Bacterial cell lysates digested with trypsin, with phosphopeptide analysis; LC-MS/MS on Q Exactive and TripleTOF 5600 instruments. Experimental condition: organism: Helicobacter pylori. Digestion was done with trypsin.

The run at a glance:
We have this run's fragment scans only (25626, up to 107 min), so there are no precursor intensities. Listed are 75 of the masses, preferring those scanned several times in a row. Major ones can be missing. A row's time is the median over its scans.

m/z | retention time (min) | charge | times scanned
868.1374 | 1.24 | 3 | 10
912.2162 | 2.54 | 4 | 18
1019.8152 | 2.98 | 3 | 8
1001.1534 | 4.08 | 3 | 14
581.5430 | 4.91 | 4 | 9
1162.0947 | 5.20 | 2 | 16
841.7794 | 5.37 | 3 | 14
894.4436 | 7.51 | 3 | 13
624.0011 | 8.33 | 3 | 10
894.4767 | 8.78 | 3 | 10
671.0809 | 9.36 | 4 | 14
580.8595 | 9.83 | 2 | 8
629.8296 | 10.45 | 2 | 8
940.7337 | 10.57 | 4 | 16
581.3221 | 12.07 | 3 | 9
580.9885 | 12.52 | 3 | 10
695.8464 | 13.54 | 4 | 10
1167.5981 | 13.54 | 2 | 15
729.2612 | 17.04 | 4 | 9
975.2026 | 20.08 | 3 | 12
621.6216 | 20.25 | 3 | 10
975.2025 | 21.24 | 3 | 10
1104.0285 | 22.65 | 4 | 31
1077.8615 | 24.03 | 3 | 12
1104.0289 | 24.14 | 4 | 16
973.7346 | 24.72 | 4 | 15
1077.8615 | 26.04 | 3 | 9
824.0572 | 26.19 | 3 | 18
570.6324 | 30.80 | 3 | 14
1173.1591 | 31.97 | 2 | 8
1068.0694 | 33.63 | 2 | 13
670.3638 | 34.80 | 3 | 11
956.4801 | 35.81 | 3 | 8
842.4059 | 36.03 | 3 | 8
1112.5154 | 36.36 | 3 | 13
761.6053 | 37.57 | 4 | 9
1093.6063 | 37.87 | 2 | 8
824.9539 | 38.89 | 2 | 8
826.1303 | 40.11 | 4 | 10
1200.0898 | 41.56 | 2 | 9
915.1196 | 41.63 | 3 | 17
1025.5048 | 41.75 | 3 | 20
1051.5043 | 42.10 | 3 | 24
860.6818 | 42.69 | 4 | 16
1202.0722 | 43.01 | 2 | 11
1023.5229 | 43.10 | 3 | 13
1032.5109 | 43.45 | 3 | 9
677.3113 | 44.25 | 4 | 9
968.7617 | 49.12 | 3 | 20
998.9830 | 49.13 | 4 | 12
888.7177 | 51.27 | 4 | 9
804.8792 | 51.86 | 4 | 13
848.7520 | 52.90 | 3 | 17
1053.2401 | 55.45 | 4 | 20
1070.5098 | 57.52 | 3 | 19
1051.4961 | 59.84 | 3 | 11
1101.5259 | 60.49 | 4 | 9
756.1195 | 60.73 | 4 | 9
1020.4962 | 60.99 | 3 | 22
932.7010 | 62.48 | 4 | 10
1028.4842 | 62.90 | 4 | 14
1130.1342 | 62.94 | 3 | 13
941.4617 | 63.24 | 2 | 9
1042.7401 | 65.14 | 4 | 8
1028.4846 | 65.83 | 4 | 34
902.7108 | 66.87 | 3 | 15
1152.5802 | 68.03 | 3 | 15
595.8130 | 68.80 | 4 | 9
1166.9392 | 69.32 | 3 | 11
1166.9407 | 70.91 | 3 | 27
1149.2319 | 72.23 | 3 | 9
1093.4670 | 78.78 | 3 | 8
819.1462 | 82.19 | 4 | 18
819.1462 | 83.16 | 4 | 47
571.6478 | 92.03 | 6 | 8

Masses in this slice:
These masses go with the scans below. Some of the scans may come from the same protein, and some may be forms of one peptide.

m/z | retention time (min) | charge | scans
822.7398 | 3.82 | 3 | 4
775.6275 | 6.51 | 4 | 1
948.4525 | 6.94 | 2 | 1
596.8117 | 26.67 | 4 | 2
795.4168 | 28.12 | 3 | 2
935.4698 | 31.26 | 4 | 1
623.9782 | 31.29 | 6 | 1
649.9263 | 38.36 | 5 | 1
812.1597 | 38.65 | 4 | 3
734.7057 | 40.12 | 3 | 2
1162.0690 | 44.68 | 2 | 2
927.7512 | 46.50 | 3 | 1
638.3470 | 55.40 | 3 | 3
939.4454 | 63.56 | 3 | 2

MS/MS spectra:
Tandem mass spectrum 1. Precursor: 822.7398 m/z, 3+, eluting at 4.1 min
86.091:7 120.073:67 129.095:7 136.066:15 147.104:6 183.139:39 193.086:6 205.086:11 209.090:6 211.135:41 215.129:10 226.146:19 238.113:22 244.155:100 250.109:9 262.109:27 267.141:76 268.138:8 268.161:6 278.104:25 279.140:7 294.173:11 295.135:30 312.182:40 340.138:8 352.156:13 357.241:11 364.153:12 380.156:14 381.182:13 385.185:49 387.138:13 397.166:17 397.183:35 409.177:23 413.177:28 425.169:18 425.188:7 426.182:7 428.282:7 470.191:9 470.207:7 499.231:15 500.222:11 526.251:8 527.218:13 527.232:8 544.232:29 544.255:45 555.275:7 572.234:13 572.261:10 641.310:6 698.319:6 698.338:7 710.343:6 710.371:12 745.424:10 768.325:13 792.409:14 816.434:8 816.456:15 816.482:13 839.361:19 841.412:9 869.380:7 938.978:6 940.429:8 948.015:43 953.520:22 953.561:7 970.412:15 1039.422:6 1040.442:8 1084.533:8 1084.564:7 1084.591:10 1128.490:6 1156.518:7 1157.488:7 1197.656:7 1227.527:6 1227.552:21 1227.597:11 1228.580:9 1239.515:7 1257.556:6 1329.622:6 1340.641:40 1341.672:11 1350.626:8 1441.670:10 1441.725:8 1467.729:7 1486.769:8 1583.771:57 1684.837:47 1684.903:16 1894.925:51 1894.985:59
Peak identities: y4 at 428.28, a5 at 544.26, b5 at 572.26, y7 at 745.42, y15++ at 792.41, y8 at 816.46, y18-H2O++ at 938.98, y9 at 953.52, y10 at 1084.56, y11 at 1197.66, y14 at 1486.77, y15 at 1583.77, y16 at 1684.84, y18 at 1894.99
Sequence: FFGGYPITPSSDIMHAMSVALPK, probability 90%
Source protein: 2-oxoglutarate synthase subunit alpha (HGK51_02895, A0ABD7CBN9)

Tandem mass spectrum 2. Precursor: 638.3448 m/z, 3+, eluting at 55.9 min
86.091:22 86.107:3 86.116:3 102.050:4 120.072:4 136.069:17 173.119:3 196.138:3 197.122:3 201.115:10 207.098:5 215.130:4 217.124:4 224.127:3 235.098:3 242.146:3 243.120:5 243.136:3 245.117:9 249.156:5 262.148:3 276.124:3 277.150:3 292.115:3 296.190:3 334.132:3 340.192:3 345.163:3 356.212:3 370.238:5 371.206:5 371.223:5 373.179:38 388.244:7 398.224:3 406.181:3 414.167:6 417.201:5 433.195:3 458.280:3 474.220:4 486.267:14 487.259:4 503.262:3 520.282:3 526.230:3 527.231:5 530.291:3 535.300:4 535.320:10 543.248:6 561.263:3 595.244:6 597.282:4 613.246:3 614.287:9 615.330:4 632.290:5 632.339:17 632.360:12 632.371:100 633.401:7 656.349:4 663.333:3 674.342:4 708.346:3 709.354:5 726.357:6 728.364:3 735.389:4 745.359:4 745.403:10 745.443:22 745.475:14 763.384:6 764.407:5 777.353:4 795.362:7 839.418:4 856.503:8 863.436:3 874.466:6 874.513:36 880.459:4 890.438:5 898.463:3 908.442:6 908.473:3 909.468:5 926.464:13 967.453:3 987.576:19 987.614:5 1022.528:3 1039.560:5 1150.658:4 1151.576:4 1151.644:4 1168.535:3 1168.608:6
Peak identities: y3-NH3 at 371.22, int(ELPF) at 487.26, b5-H2O at 530.29, y4 at 535.32, p-H2O+++ at 632.34, y5 at 632.37, b7-H2O at 674.34, b8-H2O at 745.40, y6 at 745.48, b8 at 763.38, y7-H2O at 856.50, y7 at 874.51, b9-H2O at 908.44, b9 at 926.46, y8 at 987.58, b10 at 1039.56, y9 at 1150.66, b11 at 1168.61
Sequence: LSLSFGSAYIELPFQIK, probability 90%
Source protein: Cytochrome C biogenesis protein (AM496_03030, A0ABD4B6N0)

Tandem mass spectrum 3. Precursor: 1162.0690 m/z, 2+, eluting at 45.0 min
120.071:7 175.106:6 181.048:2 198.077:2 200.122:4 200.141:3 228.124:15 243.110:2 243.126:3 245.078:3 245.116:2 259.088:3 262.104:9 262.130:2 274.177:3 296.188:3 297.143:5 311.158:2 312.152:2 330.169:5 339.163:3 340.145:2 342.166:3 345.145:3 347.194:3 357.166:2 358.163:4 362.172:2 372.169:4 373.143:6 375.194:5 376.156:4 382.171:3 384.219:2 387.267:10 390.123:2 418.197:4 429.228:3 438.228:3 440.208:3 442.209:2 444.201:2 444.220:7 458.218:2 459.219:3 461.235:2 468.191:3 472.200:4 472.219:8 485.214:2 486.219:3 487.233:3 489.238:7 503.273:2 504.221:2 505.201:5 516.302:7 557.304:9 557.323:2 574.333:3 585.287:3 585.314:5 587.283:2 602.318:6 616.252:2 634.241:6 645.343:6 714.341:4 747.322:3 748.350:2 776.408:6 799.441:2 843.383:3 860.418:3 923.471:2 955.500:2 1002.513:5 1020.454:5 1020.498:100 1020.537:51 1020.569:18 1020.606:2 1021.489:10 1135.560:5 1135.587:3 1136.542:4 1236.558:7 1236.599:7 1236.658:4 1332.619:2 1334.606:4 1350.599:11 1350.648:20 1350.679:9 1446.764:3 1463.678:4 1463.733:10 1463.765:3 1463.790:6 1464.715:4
Peak identities: a3 at 200.14, y3 at 387.27, b5-NH3 at 472.22, int(NIEE) at 486.22, b5 at 489.24, b6-NH3 at 585.31, b6 at 602.32, b7-NH3 at 714.34, y6 at 776.41, b8-NH3 at 843.38, b8 at 860.42, y7 at 923.47, b9-H2O at 955.50, y8-H2O at 1002.51, y8 at 1020.54, y9 at 1135.56, y10 at 1236.60, y11-H2O at 1332.62, y11 at 1350.65, y12 at 1463.73
Sequence: AGVFNIEELNTDPFMEELVR, probability 99%
Source protein: Saccharopine dehydrogenase family protein (HGK51_07295, A0ABD7CEK2)

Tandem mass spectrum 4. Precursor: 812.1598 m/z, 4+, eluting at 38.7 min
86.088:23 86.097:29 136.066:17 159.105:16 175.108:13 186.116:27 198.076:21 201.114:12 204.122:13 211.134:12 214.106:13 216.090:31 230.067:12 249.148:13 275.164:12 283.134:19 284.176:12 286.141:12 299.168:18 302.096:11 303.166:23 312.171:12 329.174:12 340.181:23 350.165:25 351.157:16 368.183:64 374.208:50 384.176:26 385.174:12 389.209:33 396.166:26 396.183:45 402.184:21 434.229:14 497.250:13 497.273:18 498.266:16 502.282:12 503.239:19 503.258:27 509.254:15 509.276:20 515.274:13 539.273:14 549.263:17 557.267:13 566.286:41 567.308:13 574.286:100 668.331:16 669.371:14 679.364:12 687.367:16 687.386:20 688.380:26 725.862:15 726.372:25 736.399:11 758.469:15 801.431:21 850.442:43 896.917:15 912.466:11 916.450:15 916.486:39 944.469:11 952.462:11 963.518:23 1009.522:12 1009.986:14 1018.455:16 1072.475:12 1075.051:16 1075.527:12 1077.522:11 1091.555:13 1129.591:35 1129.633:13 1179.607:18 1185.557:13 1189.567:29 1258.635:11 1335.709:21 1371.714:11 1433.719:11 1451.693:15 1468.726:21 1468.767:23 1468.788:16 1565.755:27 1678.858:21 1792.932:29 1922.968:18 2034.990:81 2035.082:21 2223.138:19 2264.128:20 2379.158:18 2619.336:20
Peak identities: imm(L/I) at 86.10, y4 at 374.21, b4-NH3 at 385.17, b5-H2O at 497.27, y5 at 503.26, b5 at 515.27, y6-NH3 at 557.27, y6 at 574.29, y7-H2O at 669.37, y7 at 687.39, y13++ at 725.86, y8 at 850.44, y17-NH3++ at 952.46, y9 at 963.52, y10-NH3 at 1075.53, b20++ at 1077.52, y11 at 1179.61, y12 at 1335.71, y13-NH3 at 1433.72, y14 at 1565.76, y15 at 1678.86, y18 at 2034.99, b22-NH3 at 2379.16
Sequence: SVNTLLGLANDINQNLDDRSEIYIAEAGAR, probability 45% or SVNTLLGIANDINQNLDDRSEIYIAEAGAR, probability 45%
Mass alone cannot separate the I and L versions.
Source protein: UDP-N-acetylmuramoyl-tripeptide--D-alanyl-D-alanine ligase (EC547_00285, A0AB37V2E2)

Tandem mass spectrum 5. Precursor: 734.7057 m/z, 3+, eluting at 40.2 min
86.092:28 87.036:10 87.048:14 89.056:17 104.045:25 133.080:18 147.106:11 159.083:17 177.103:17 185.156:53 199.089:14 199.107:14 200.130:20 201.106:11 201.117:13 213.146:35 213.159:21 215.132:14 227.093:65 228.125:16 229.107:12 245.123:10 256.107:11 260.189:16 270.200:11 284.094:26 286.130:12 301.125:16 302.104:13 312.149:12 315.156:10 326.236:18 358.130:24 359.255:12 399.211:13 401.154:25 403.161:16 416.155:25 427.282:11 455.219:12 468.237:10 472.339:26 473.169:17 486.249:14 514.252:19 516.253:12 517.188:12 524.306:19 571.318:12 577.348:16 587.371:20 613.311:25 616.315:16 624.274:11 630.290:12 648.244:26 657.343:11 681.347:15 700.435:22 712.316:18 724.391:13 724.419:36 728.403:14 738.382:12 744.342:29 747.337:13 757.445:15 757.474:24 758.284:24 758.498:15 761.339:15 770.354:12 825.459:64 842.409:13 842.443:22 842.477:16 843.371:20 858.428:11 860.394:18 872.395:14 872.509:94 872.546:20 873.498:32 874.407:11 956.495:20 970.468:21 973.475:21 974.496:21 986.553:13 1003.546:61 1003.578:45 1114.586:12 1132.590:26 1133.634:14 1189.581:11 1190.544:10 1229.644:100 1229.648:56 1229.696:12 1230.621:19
Peak identities: b2 at 213.16, int(TDW) at 403.16, int(DWN) at 416.16, int(PEMN(deam)) at 473.17, b5-H2O at 524.31, y5 at 587.37, b6 at 728.40, y7 at 757.47, b7 at 842.44, y8 at 872.51, b8 at 973.48, y9 at 1003.55, y10-H2O at 1114.59, y10 at 1132.59, y11 at 1229.64
Sequence: VLITDWNMPEMN(deam)GLDLVIK, probability 99%
Source protein: Response regulator (F7218_01385, A0A0J8HCK5)

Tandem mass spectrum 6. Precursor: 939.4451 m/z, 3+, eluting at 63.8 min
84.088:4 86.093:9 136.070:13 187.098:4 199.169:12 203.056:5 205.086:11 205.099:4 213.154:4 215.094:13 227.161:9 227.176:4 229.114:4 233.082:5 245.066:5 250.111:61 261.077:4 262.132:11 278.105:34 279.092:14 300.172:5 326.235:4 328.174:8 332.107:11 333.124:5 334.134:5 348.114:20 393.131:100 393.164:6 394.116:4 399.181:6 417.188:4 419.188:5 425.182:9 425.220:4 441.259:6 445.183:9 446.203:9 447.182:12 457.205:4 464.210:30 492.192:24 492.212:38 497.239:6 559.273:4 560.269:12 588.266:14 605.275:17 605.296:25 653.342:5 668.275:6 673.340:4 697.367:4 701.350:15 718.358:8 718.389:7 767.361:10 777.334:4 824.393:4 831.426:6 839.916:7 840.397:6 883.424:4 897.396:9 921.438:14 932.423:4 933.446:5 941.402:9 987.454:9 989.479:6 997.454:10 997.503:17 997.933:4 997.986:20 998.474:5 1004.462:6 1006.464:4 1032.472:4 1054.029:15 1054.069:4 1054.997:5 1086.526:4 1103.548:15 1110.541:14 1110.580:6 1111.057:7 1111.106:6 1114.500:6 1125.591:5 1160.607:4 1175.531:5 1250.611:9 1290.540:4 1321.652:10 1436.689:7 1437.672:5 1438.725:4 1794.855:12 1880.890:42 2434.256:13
Peak identities: no ion series assigned
Sequence: not identified

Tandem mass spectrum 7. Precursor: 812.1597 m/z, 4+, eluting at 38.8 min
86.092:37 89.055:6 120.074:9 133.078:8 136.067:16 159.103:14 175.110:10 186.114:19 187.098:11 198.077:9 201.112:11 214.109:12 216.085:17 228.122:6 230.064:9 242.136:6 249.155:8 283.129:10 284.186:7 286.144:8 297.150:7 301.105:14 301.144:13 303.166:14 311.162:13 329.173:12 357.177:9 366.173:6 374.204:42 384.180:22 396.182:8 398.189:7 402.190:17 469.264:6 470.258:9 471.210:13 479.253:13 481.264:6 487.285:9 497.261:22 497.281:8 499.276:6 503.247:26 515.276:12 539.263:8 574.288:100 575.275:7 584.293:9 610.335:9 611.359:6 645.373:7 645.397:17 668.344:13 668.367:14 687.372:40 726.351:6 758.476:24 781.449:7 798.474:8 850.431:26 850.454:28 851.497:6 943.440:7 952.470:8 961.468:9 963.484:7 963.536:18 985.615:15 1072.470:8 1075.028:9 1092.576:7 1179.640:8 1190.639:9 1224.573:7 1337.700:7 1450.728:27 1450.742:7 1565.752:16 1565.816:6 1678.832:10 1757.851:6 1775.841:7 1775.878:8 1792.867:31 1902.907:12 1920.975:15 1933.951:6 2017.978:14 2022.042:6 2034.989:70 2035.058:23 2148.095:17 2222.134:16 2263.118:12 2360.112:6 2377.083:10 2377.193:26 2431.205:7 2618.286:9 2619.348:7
Peak identities: a5 at 487.29, b5-H2O at 497.28, b5 at 515.28, y6 at 574.29, y12++ at 668.34, b7-NH3 at 668.37, y7 at 687.37, b8-NH3 at 781.45, b8 at 798.47, y8 at 850.43, b9-H2O at 851.50, y17-NH3++ at 952.47, y9 at 963.54, y10 at 1092.58, y22++ at 1224.57, y13 at 1450.73, y14 at 1565.75, y15 at 1678.83, y16-NH3 at 1775.84, y16 at 1792.87, y17-H2O at 1902.91, y17 at 1920.98, y18-NH3 at 2017.98, y18 at 2034.99, y19 at 2148.10, y20 at 2263.12, y21-NH3 at 2360.11, y24 at 2618.29
Sequence: SVNTLLGLANDINQNLDDRSEIYIAEAGAR, probability 50% or SVNTLLGIANDINQNLDDRSEIYIAEAGAR, probability 50%
Mass alone cannot separate the I and L versions.
Source protein: UDP-N-acetylmuramoyl-tripeptide--D-alanyl-D-alanine ligase (EC547_00285, A0AB37V2E2)

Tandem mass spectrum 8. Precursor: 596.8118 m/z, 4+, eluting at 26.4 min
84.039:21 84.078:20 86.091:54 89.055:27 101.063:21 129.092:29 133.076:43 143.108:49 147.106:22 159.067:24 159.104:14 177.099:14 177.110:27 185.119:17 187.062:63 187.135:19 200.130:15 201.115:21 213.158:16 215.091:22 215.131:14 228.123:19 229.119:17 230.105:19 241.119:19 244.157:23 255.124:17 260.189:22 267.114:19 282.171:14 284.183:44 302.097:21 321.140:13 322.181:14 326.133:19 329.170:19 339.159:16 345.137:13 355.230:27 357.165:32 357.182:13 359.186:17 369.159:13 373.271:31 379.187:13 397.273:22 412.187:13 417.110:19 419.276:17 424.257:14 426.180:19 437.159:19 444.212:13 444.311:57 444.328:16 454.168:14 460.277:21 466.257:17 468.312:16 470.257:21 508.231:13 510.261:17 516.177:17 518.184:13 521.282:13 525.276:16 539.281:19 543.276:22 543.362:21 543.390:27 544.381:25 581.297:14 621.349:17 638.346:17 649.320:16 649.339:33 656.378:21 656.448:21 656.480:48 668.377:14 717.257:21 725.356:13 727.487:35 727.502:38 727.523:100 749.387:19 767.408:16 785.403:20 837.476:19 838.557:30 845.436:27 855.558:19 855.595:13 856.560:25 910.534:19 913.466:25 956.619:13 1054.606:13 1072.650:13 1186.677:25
Peak identities: b4 at 357.18, y4 at 444.31, b5 at 470.26, b6-H2O at 539.28, y5 at 543.39, b7-H2O at 638.35, y6 at 656.48, y7 at 727.50, b8-H2O at 767.41, b8 at 785.40, y8 at 855.56, b9 at 913.47, y9 at 956.62, y10-NH3 at 1054.61, y11 at 1186.68
Sequence: GLGEISVEQVDADDTQALVALIK, probability 99%
Source protein: Saccharopine dehydrogenase family protein (HGK51_07295, A0ABD7CEK2)

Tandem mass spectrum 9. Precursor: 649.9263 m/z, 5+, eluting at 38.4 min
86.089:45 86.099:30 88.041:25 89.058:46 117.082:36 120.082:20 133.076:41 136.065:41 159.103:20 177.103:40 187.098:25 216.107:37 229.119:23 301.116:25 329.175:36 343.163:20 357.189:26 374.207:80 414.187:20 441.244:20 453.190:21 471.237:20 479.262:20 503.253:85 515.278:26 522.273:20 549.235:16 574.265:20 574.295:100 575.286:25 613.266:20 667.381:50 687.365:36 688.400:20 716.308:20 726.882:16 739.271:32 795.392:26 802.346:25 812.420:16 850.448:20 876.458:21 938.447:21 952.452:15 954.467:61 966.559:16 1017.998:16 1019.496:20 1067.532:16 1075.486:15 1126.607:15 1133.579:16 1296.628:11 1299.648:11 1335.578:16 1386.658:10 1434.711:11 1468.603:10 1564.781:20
Peak identities: imm(L/I) at 86.10, int(NDI) at 343.16, y4-NH3 at 357.19, y4 at 374.21, y5 at 503.25, b5 at 515.28, y6 at 574.30, b7-H2O at 667.38, y8 at 850.45, y17-NH3++ at 952.45, y18++ at 1018.00
Sequence: SVNTLLGLANDINQNLDDRSEIYIAEAGAR, probability 30% or SVNTLLGIANDINQNLDDRSEIYIAEAGAR, probability 30%
Mass alone cannot separate the I and L versions.
Source protein: UDP-N-acetylmuramoyl-tripeptide--D-alanyl-D-alanine ligase (EC547_00285, A0AB37V2E2), if the peptide is right

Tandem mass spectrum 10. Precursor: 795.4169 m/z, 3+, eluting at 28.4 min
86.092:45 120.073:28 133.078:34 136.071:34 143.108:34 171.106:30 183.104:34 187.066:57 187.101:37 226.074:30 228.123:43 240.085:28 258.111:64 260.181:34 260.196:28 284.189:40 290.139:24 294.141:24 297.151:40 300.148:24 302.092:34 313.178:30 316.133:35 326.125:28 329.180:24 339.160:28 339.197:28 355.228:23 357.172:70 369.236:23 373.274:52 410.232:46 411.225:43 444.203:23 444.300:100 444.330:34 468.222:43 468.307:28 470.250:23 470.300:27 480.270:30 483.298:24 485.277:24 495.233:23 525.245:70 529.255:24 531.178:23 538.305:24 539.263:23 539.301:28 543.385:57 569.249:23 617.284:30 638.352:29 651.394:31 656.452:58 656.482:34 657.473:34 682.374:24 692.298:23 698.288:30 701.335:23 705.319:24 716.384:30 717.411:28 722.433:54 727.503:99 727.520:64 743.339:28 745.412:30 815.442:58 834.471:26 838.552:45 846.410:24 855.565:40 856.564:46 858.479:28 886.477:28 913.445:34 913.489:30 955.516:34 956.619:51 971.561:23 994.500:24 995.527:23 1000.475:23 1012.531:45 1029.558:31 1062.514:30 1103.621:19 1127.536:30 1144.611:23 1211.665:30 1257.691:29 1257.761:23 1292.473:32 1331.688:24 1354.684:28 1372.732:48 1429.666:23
The same neutral mass as scan 8, in a different charge state, but 2 min later. The peaks in common include that scan's b4, b9, y5, y6, y7, y8 and y9.
Peak identities: y2 at 260.20, a4 at 329.18, b4-H2O at 339.16, b4 at 357.17, y3 at 373.27, y9-NH3++ at 470.30, y5 at 543.39, b7-H2O at 638.35, y6 at 656.48, y7 at 727.50, y8-NH3 at 838.55, y8 at 855.57, b9 at 913.45, y9 at 956.62, b10 at 1012.53, b11 at 1127.54, y12 at 1257.69, y13 at 1372.73
Sequence: GLGEISVEQVDADDTQALVALIK, probability 99%
Source protein: Saccharopine dehydrogenase family protein (HGK51_07295, A0ABD7CEK2)

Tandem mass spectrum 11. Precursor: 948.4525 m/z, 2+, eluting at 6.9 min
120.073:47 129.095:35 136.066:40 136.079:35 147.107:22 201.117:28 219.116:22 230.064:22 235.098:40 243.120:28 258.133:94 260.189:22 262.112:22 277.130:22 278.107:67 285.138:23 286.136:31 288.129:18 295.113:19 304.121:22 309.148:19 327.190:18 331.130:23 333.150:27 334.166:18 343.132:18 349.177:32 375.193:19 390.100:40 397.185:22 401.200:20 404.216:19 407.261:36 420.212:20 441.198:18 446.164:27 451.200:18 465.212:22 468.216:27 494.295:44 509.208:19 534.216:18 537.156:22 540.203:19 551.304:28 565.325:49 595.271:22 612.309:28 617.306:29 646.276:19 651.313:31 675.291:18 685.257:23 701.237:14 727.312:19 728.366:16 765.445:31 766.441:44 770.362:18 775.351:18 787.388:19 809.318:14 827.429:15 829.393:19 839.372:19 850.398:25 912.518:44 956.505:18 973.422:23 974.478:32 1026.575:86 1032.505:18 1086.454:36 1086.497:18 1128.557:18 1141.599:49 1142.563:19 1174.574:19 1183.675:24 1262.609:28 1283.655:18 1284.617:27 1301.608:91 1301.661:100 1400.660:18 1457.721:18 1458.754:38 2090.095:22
Peak identities: imm(Y) at 136.08, b2 at 219.12, y3 at 407.26, y4 at 494.30, y5 at 565.33, y11++ at 651.31, y7 at 765.45, y8 at 912.52, y9 at 1026.58, y10 at 1141.60, y11-NH3 at 1284.62, y11 at 1301.61, y12 at 1400.66, y13 at 1457.72
Sequence: FAYGGVC(cam)N(deam)NFSIASFLK, probability 80% or FAYGGVC(cam)NN(deam)FSIASFLK, probability 20%
Same sequence; the site is what is uncertain.
Source protein: Valyl-tRNA synthetase (HK440_01010, A0AAE7AML4)

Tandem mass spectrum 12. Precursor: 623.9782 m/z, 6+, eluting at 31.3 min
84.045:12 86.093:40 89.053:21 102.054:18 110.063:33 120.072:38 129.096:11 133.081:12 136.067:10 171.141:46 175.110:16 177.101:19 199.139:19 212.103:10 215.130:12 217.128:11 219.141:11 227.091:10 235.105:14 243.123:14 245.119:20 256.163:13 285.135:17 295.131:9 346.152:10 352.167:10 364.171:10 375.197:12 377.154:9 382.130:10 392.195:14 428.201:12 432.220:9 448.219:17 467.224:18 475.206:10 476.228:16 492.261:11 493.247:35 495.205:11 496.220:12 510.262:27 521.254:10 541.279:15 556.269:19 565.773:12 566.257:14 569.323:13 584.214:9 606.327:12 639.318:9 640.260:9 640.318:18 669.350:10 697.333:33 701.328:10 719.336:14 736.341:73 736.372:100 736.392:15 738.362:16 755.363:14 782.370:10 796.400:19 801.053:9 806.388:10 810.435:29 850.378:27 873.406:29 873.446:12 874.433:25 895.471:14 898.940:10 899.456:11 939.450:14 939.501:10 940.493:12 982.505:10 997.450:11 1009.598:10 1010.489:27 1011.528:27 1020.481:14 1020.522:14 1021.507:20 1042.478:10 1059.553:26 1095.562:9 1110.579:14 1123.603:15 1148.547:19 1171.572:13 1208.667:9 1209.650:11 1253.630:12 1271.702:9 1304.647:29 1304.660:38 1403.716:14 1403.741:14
Peak identities: imm(L/I) at 86.09, imm(E) at 102.05, b2 at 199.14, y2-NH3 at 245.12, b3 at 256.16, int(VQF) at 375.20, int(EDH) at 382.13, int(PFF) at 392.20, y7-H2O++ at 428.20, int(GVQF) at 432.22, y4-H2O at 492.26, y4-NH3 at 493.25, y4 at 510.26, y9-H2O++ at 565.77, y9-NH3++ at 566.26, y5 at 639.32, y6-NH3 at 719.34, y6 at 736.37, y7 at 873.41, b9 at 895.47, y8 at 1020.48, b19++ at 1021.51, y9 at 1148.55, y11 at 1304.65, y12 at 1403.72
Sequence: VVGFGANHLIEAIELEDHPFFVGVQFHPEFTSR, probability 90%
Source protein: a variant or close relative of CTP synthase (pyrG, O25116)

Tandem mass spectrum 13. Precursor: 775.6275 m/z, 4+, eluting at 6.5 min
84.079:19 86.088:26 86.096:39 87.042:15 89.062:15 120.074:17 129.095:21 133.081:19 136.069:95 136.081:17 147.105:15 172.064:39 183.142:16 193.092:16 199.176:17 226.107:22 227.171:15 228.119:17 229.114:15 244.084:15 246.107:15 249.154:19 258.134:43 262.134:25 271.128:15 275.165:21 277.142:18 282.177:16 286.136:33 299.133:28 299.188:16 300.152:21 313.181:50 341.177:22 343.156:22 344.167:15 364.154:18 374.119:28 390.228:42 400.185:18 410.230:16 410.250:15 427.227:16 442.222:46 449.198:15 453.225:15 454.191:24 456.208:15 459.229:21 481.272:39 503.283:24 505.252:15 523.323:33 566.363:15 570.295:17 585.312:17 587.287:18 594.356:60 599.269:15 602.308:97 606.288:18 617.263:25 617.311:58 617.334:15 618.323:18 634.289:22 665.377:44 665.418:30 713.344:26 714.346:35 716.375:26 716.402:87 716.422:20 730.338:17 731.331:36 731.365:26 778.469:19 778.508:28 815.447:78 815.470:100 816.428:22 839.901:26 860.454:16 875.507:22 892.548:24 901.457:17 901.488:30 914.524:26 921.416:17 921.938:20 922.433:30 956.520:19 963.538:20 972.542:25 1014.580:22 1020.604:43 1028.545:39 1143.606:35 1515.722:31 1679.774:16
Peak identities: imm(L/I) at 86.10, y3 at 390.23, b4 at 400.19, y8-H2O++ at 442.22, b5-NH3 at 454.19, y4 at 505.25, y5 at 602.31, a6 at 606.29, b6-NH3 at 617.26, b6 at 634.29, y6-H2O at 713.34, b7-NH3 at 730.34, y6 at 731.37, y15++ at 839.90, b8 at 860.45, y8 at 901.46, y16++ at 921.42, b9-NH3 at 956.52, y14 at 1515.72
Sequence: GNVEAYILLGDIYYSGNDQLGIEPDKDK, probability 45% or GNVEAYIILGDIYYSGNDQLGIEPDKDK, probability 45%
Mass alone cannot separate the I and L versions.
Source protein: beta-lactamase (EGW01_02470, A0A3N5D2H5)
Looks chimeric with: APLAQIAINAGYDGGVVVNEVQK (3+), giving b5 at 481.27, y4 at 503.28, b6 at 594.36, y8 at 914.52

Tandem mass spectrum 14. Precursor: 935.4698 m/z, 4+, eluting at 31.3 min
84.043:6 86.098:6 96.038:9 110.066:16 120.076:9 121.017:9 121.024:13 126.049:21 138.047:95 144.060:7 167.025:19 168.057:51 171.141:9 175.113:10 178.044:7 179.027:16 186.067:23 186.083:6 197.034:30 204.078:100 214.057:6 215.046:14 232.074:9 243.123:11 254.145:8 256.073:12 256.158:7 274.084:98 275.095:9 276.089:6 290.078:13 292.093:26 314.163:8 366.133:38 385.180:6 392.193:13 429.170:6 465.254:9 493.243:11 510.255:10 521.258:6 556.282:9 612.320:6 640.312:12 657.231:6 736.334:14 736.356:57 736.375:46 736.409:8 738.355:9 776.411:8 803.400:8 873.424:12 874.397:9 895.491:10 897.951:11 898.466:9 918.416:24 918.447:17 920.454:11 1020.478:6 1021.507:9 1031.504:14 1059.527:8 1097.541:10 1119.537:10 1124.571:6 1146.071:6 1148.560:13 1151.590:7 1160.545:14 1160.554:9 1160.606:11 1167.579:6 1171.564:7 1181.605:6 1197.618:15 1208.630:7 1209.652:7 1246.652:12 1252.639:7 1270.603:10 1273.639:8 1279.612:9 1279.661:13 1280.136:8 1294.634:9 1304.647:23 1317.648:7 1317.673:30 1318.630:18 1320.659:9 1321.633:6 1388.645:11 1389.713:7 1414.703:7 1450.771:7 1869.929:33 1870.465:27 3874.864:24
Same neutral mass as scan 12, in a different charge state and at about the same time. Shared peaks include scan 12's b9, b19++, y6, y7, y8, y9 and y11.
Peak identities: imm(L/I) at 86.10, y4-NH3 at 493.24, y6 at 736.36, y7 at 873.42, b9 at 895.49, y15++ at 897.95, y8 at 1020.48, b19++ at 1021.51, y9 at 1148.56, b12 at 1208.63, b23++ at 1246.65, y11 at 1304.65, b14 at 1450.77
Sequence: VVGFGANHLIEAIELEDHPFFVGVQFHPEFTSR, probability 90%
Source protein: a variant or close relative of CTP synthase (pyrG, O25116)

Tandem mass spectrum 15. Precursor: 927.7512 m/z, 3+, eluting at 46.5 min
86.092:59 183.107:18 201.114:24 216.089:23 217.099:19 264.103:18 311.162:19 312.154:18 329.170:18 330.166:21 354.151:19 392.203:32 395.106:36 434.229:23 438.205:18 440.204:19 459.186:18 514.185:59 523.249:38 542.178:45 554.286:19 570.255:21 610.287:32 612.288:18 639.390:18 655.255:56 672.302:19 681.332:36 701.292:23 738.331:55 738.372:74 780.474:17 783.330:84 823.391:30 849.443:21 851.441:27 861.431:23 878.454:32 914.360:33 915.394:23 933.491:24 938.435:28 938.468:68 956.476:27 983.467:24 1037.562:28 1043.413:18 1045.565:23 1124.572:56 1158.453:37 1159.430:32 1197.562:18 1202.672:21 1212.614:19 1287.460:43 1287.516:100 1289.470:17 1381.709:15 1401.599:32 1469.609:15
Peak identities: int(EIS-H2O) at 312.15, int(EIS) at 330.17, b4 at 395.11, a5 at 514.19, y5 at 523.25, b5 at 542.18, y6 at 610.29, b6 at 655.26, y7 at 681.33, y8 at 738.33, b7 at 783.33, y9 at 851.44, y18-NH3++ at 861.43, b8 at 914.36, y10 at 938.47, b9 at 1043.41, y12 at 1124.57, b10 at 1158.45, b11 at 1287.46, y15 at 1381.71, b13-H2O at 1469.61
Sequence: C(pyrocam)GGHFIQMEDEISGISVSLGASMSGTK, probability 70%
Source protein: 2-oxoglutarate synthase subunit alpha (HGK51_02895, A0ABD7CBN9), if the peptide is right

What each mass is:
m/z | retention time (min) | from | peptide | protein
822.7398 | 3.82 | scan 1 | FFGGYPITPSSDIMHAMSVALPK | 2-oxoglutarate synthase subunit alpha (A0ABD7CBN9)
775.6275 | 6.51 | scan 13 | GNVEAYILLGDIYYSGNDQLGIEPDKDK (I or L uncertain) | beta-lactamase (A0A3N5D2H5)
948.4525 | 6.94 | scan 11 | FAYGGVC(cam)N(deam)NFSIASFLK (site uncertain) | Valyl-tRNA synthetase (A0AAE7AML4)
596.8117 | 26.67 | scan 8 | GLGEISVEQVDADDTQALVALIK | Saccharopine dehydrogenase family protein (A0ABD7CEK2)
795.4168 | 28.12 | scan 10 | GLGEISVEQVDADDTQALVALIK | Saccharopine dehydrogenase family protein (A0ABD7CEK2)
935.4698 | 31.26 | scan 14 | VVGFGANHLIEAIELEDHPFFVGVQFHPEFTSR | a variant or close relative of pyrG
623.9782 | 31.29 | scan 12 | VVGFGANHLIEAIELEDHPFFVGVQFHPEFTSR | a variant or close relative of pyrG
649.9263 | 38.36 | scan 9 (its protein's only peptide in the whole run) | SVNTLLGLANDINQNLDDRSEIYIAEAGAR (only a guess) | UDP-N-acetylmuramoyl-tripeptide--D-alanyl-D-alanine ligase (A0AB37V2E2), if the peptide is right (rests on one peptide)
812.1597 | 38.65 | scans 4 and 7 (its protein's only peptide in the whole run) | SVNTLLGLANDINQNLDDRSEIYIAEAGAR (I or L uncertain) | UDP-N-acetylmuramoyl-tripeptide--D-alanyl-D-alanine ligase (A0AB37V2E2) (rests on one peptide)
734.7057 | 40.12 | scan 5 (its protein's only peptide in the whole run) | VLITDWNMPEMN(deam)GLDLVIK | Response regulator (A0A0J8HCK5) (rests on one peptide)
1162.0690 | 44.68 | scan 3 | AGVFNIEELNTDPFMEELVR | Saccharopine dehydrogenase family protein (A0ABD7CEK2)
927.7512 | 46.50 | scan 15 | C(pyrocam)GGHFIQMEDEISGISVSLGASMSGTK (uncertain) | 2-oxoglutarate synthase subunit alpha (A0ABD7CBN9), if the peptide is right
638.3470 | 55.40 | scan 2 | LSLSFGSAYIELPFQIK | Cytochrome C biogenesis protein (A0ABD4B6N0)
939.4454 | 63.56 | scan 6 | not assigned | -

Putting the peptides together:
- Scans 3, 8 and 10: 2 peptides of Saccharopine dehydrogenase family protein (HGK51_07295, A0ABD7CEK2). These scans cover residues 51-73 and 370-389 of its 399 residues.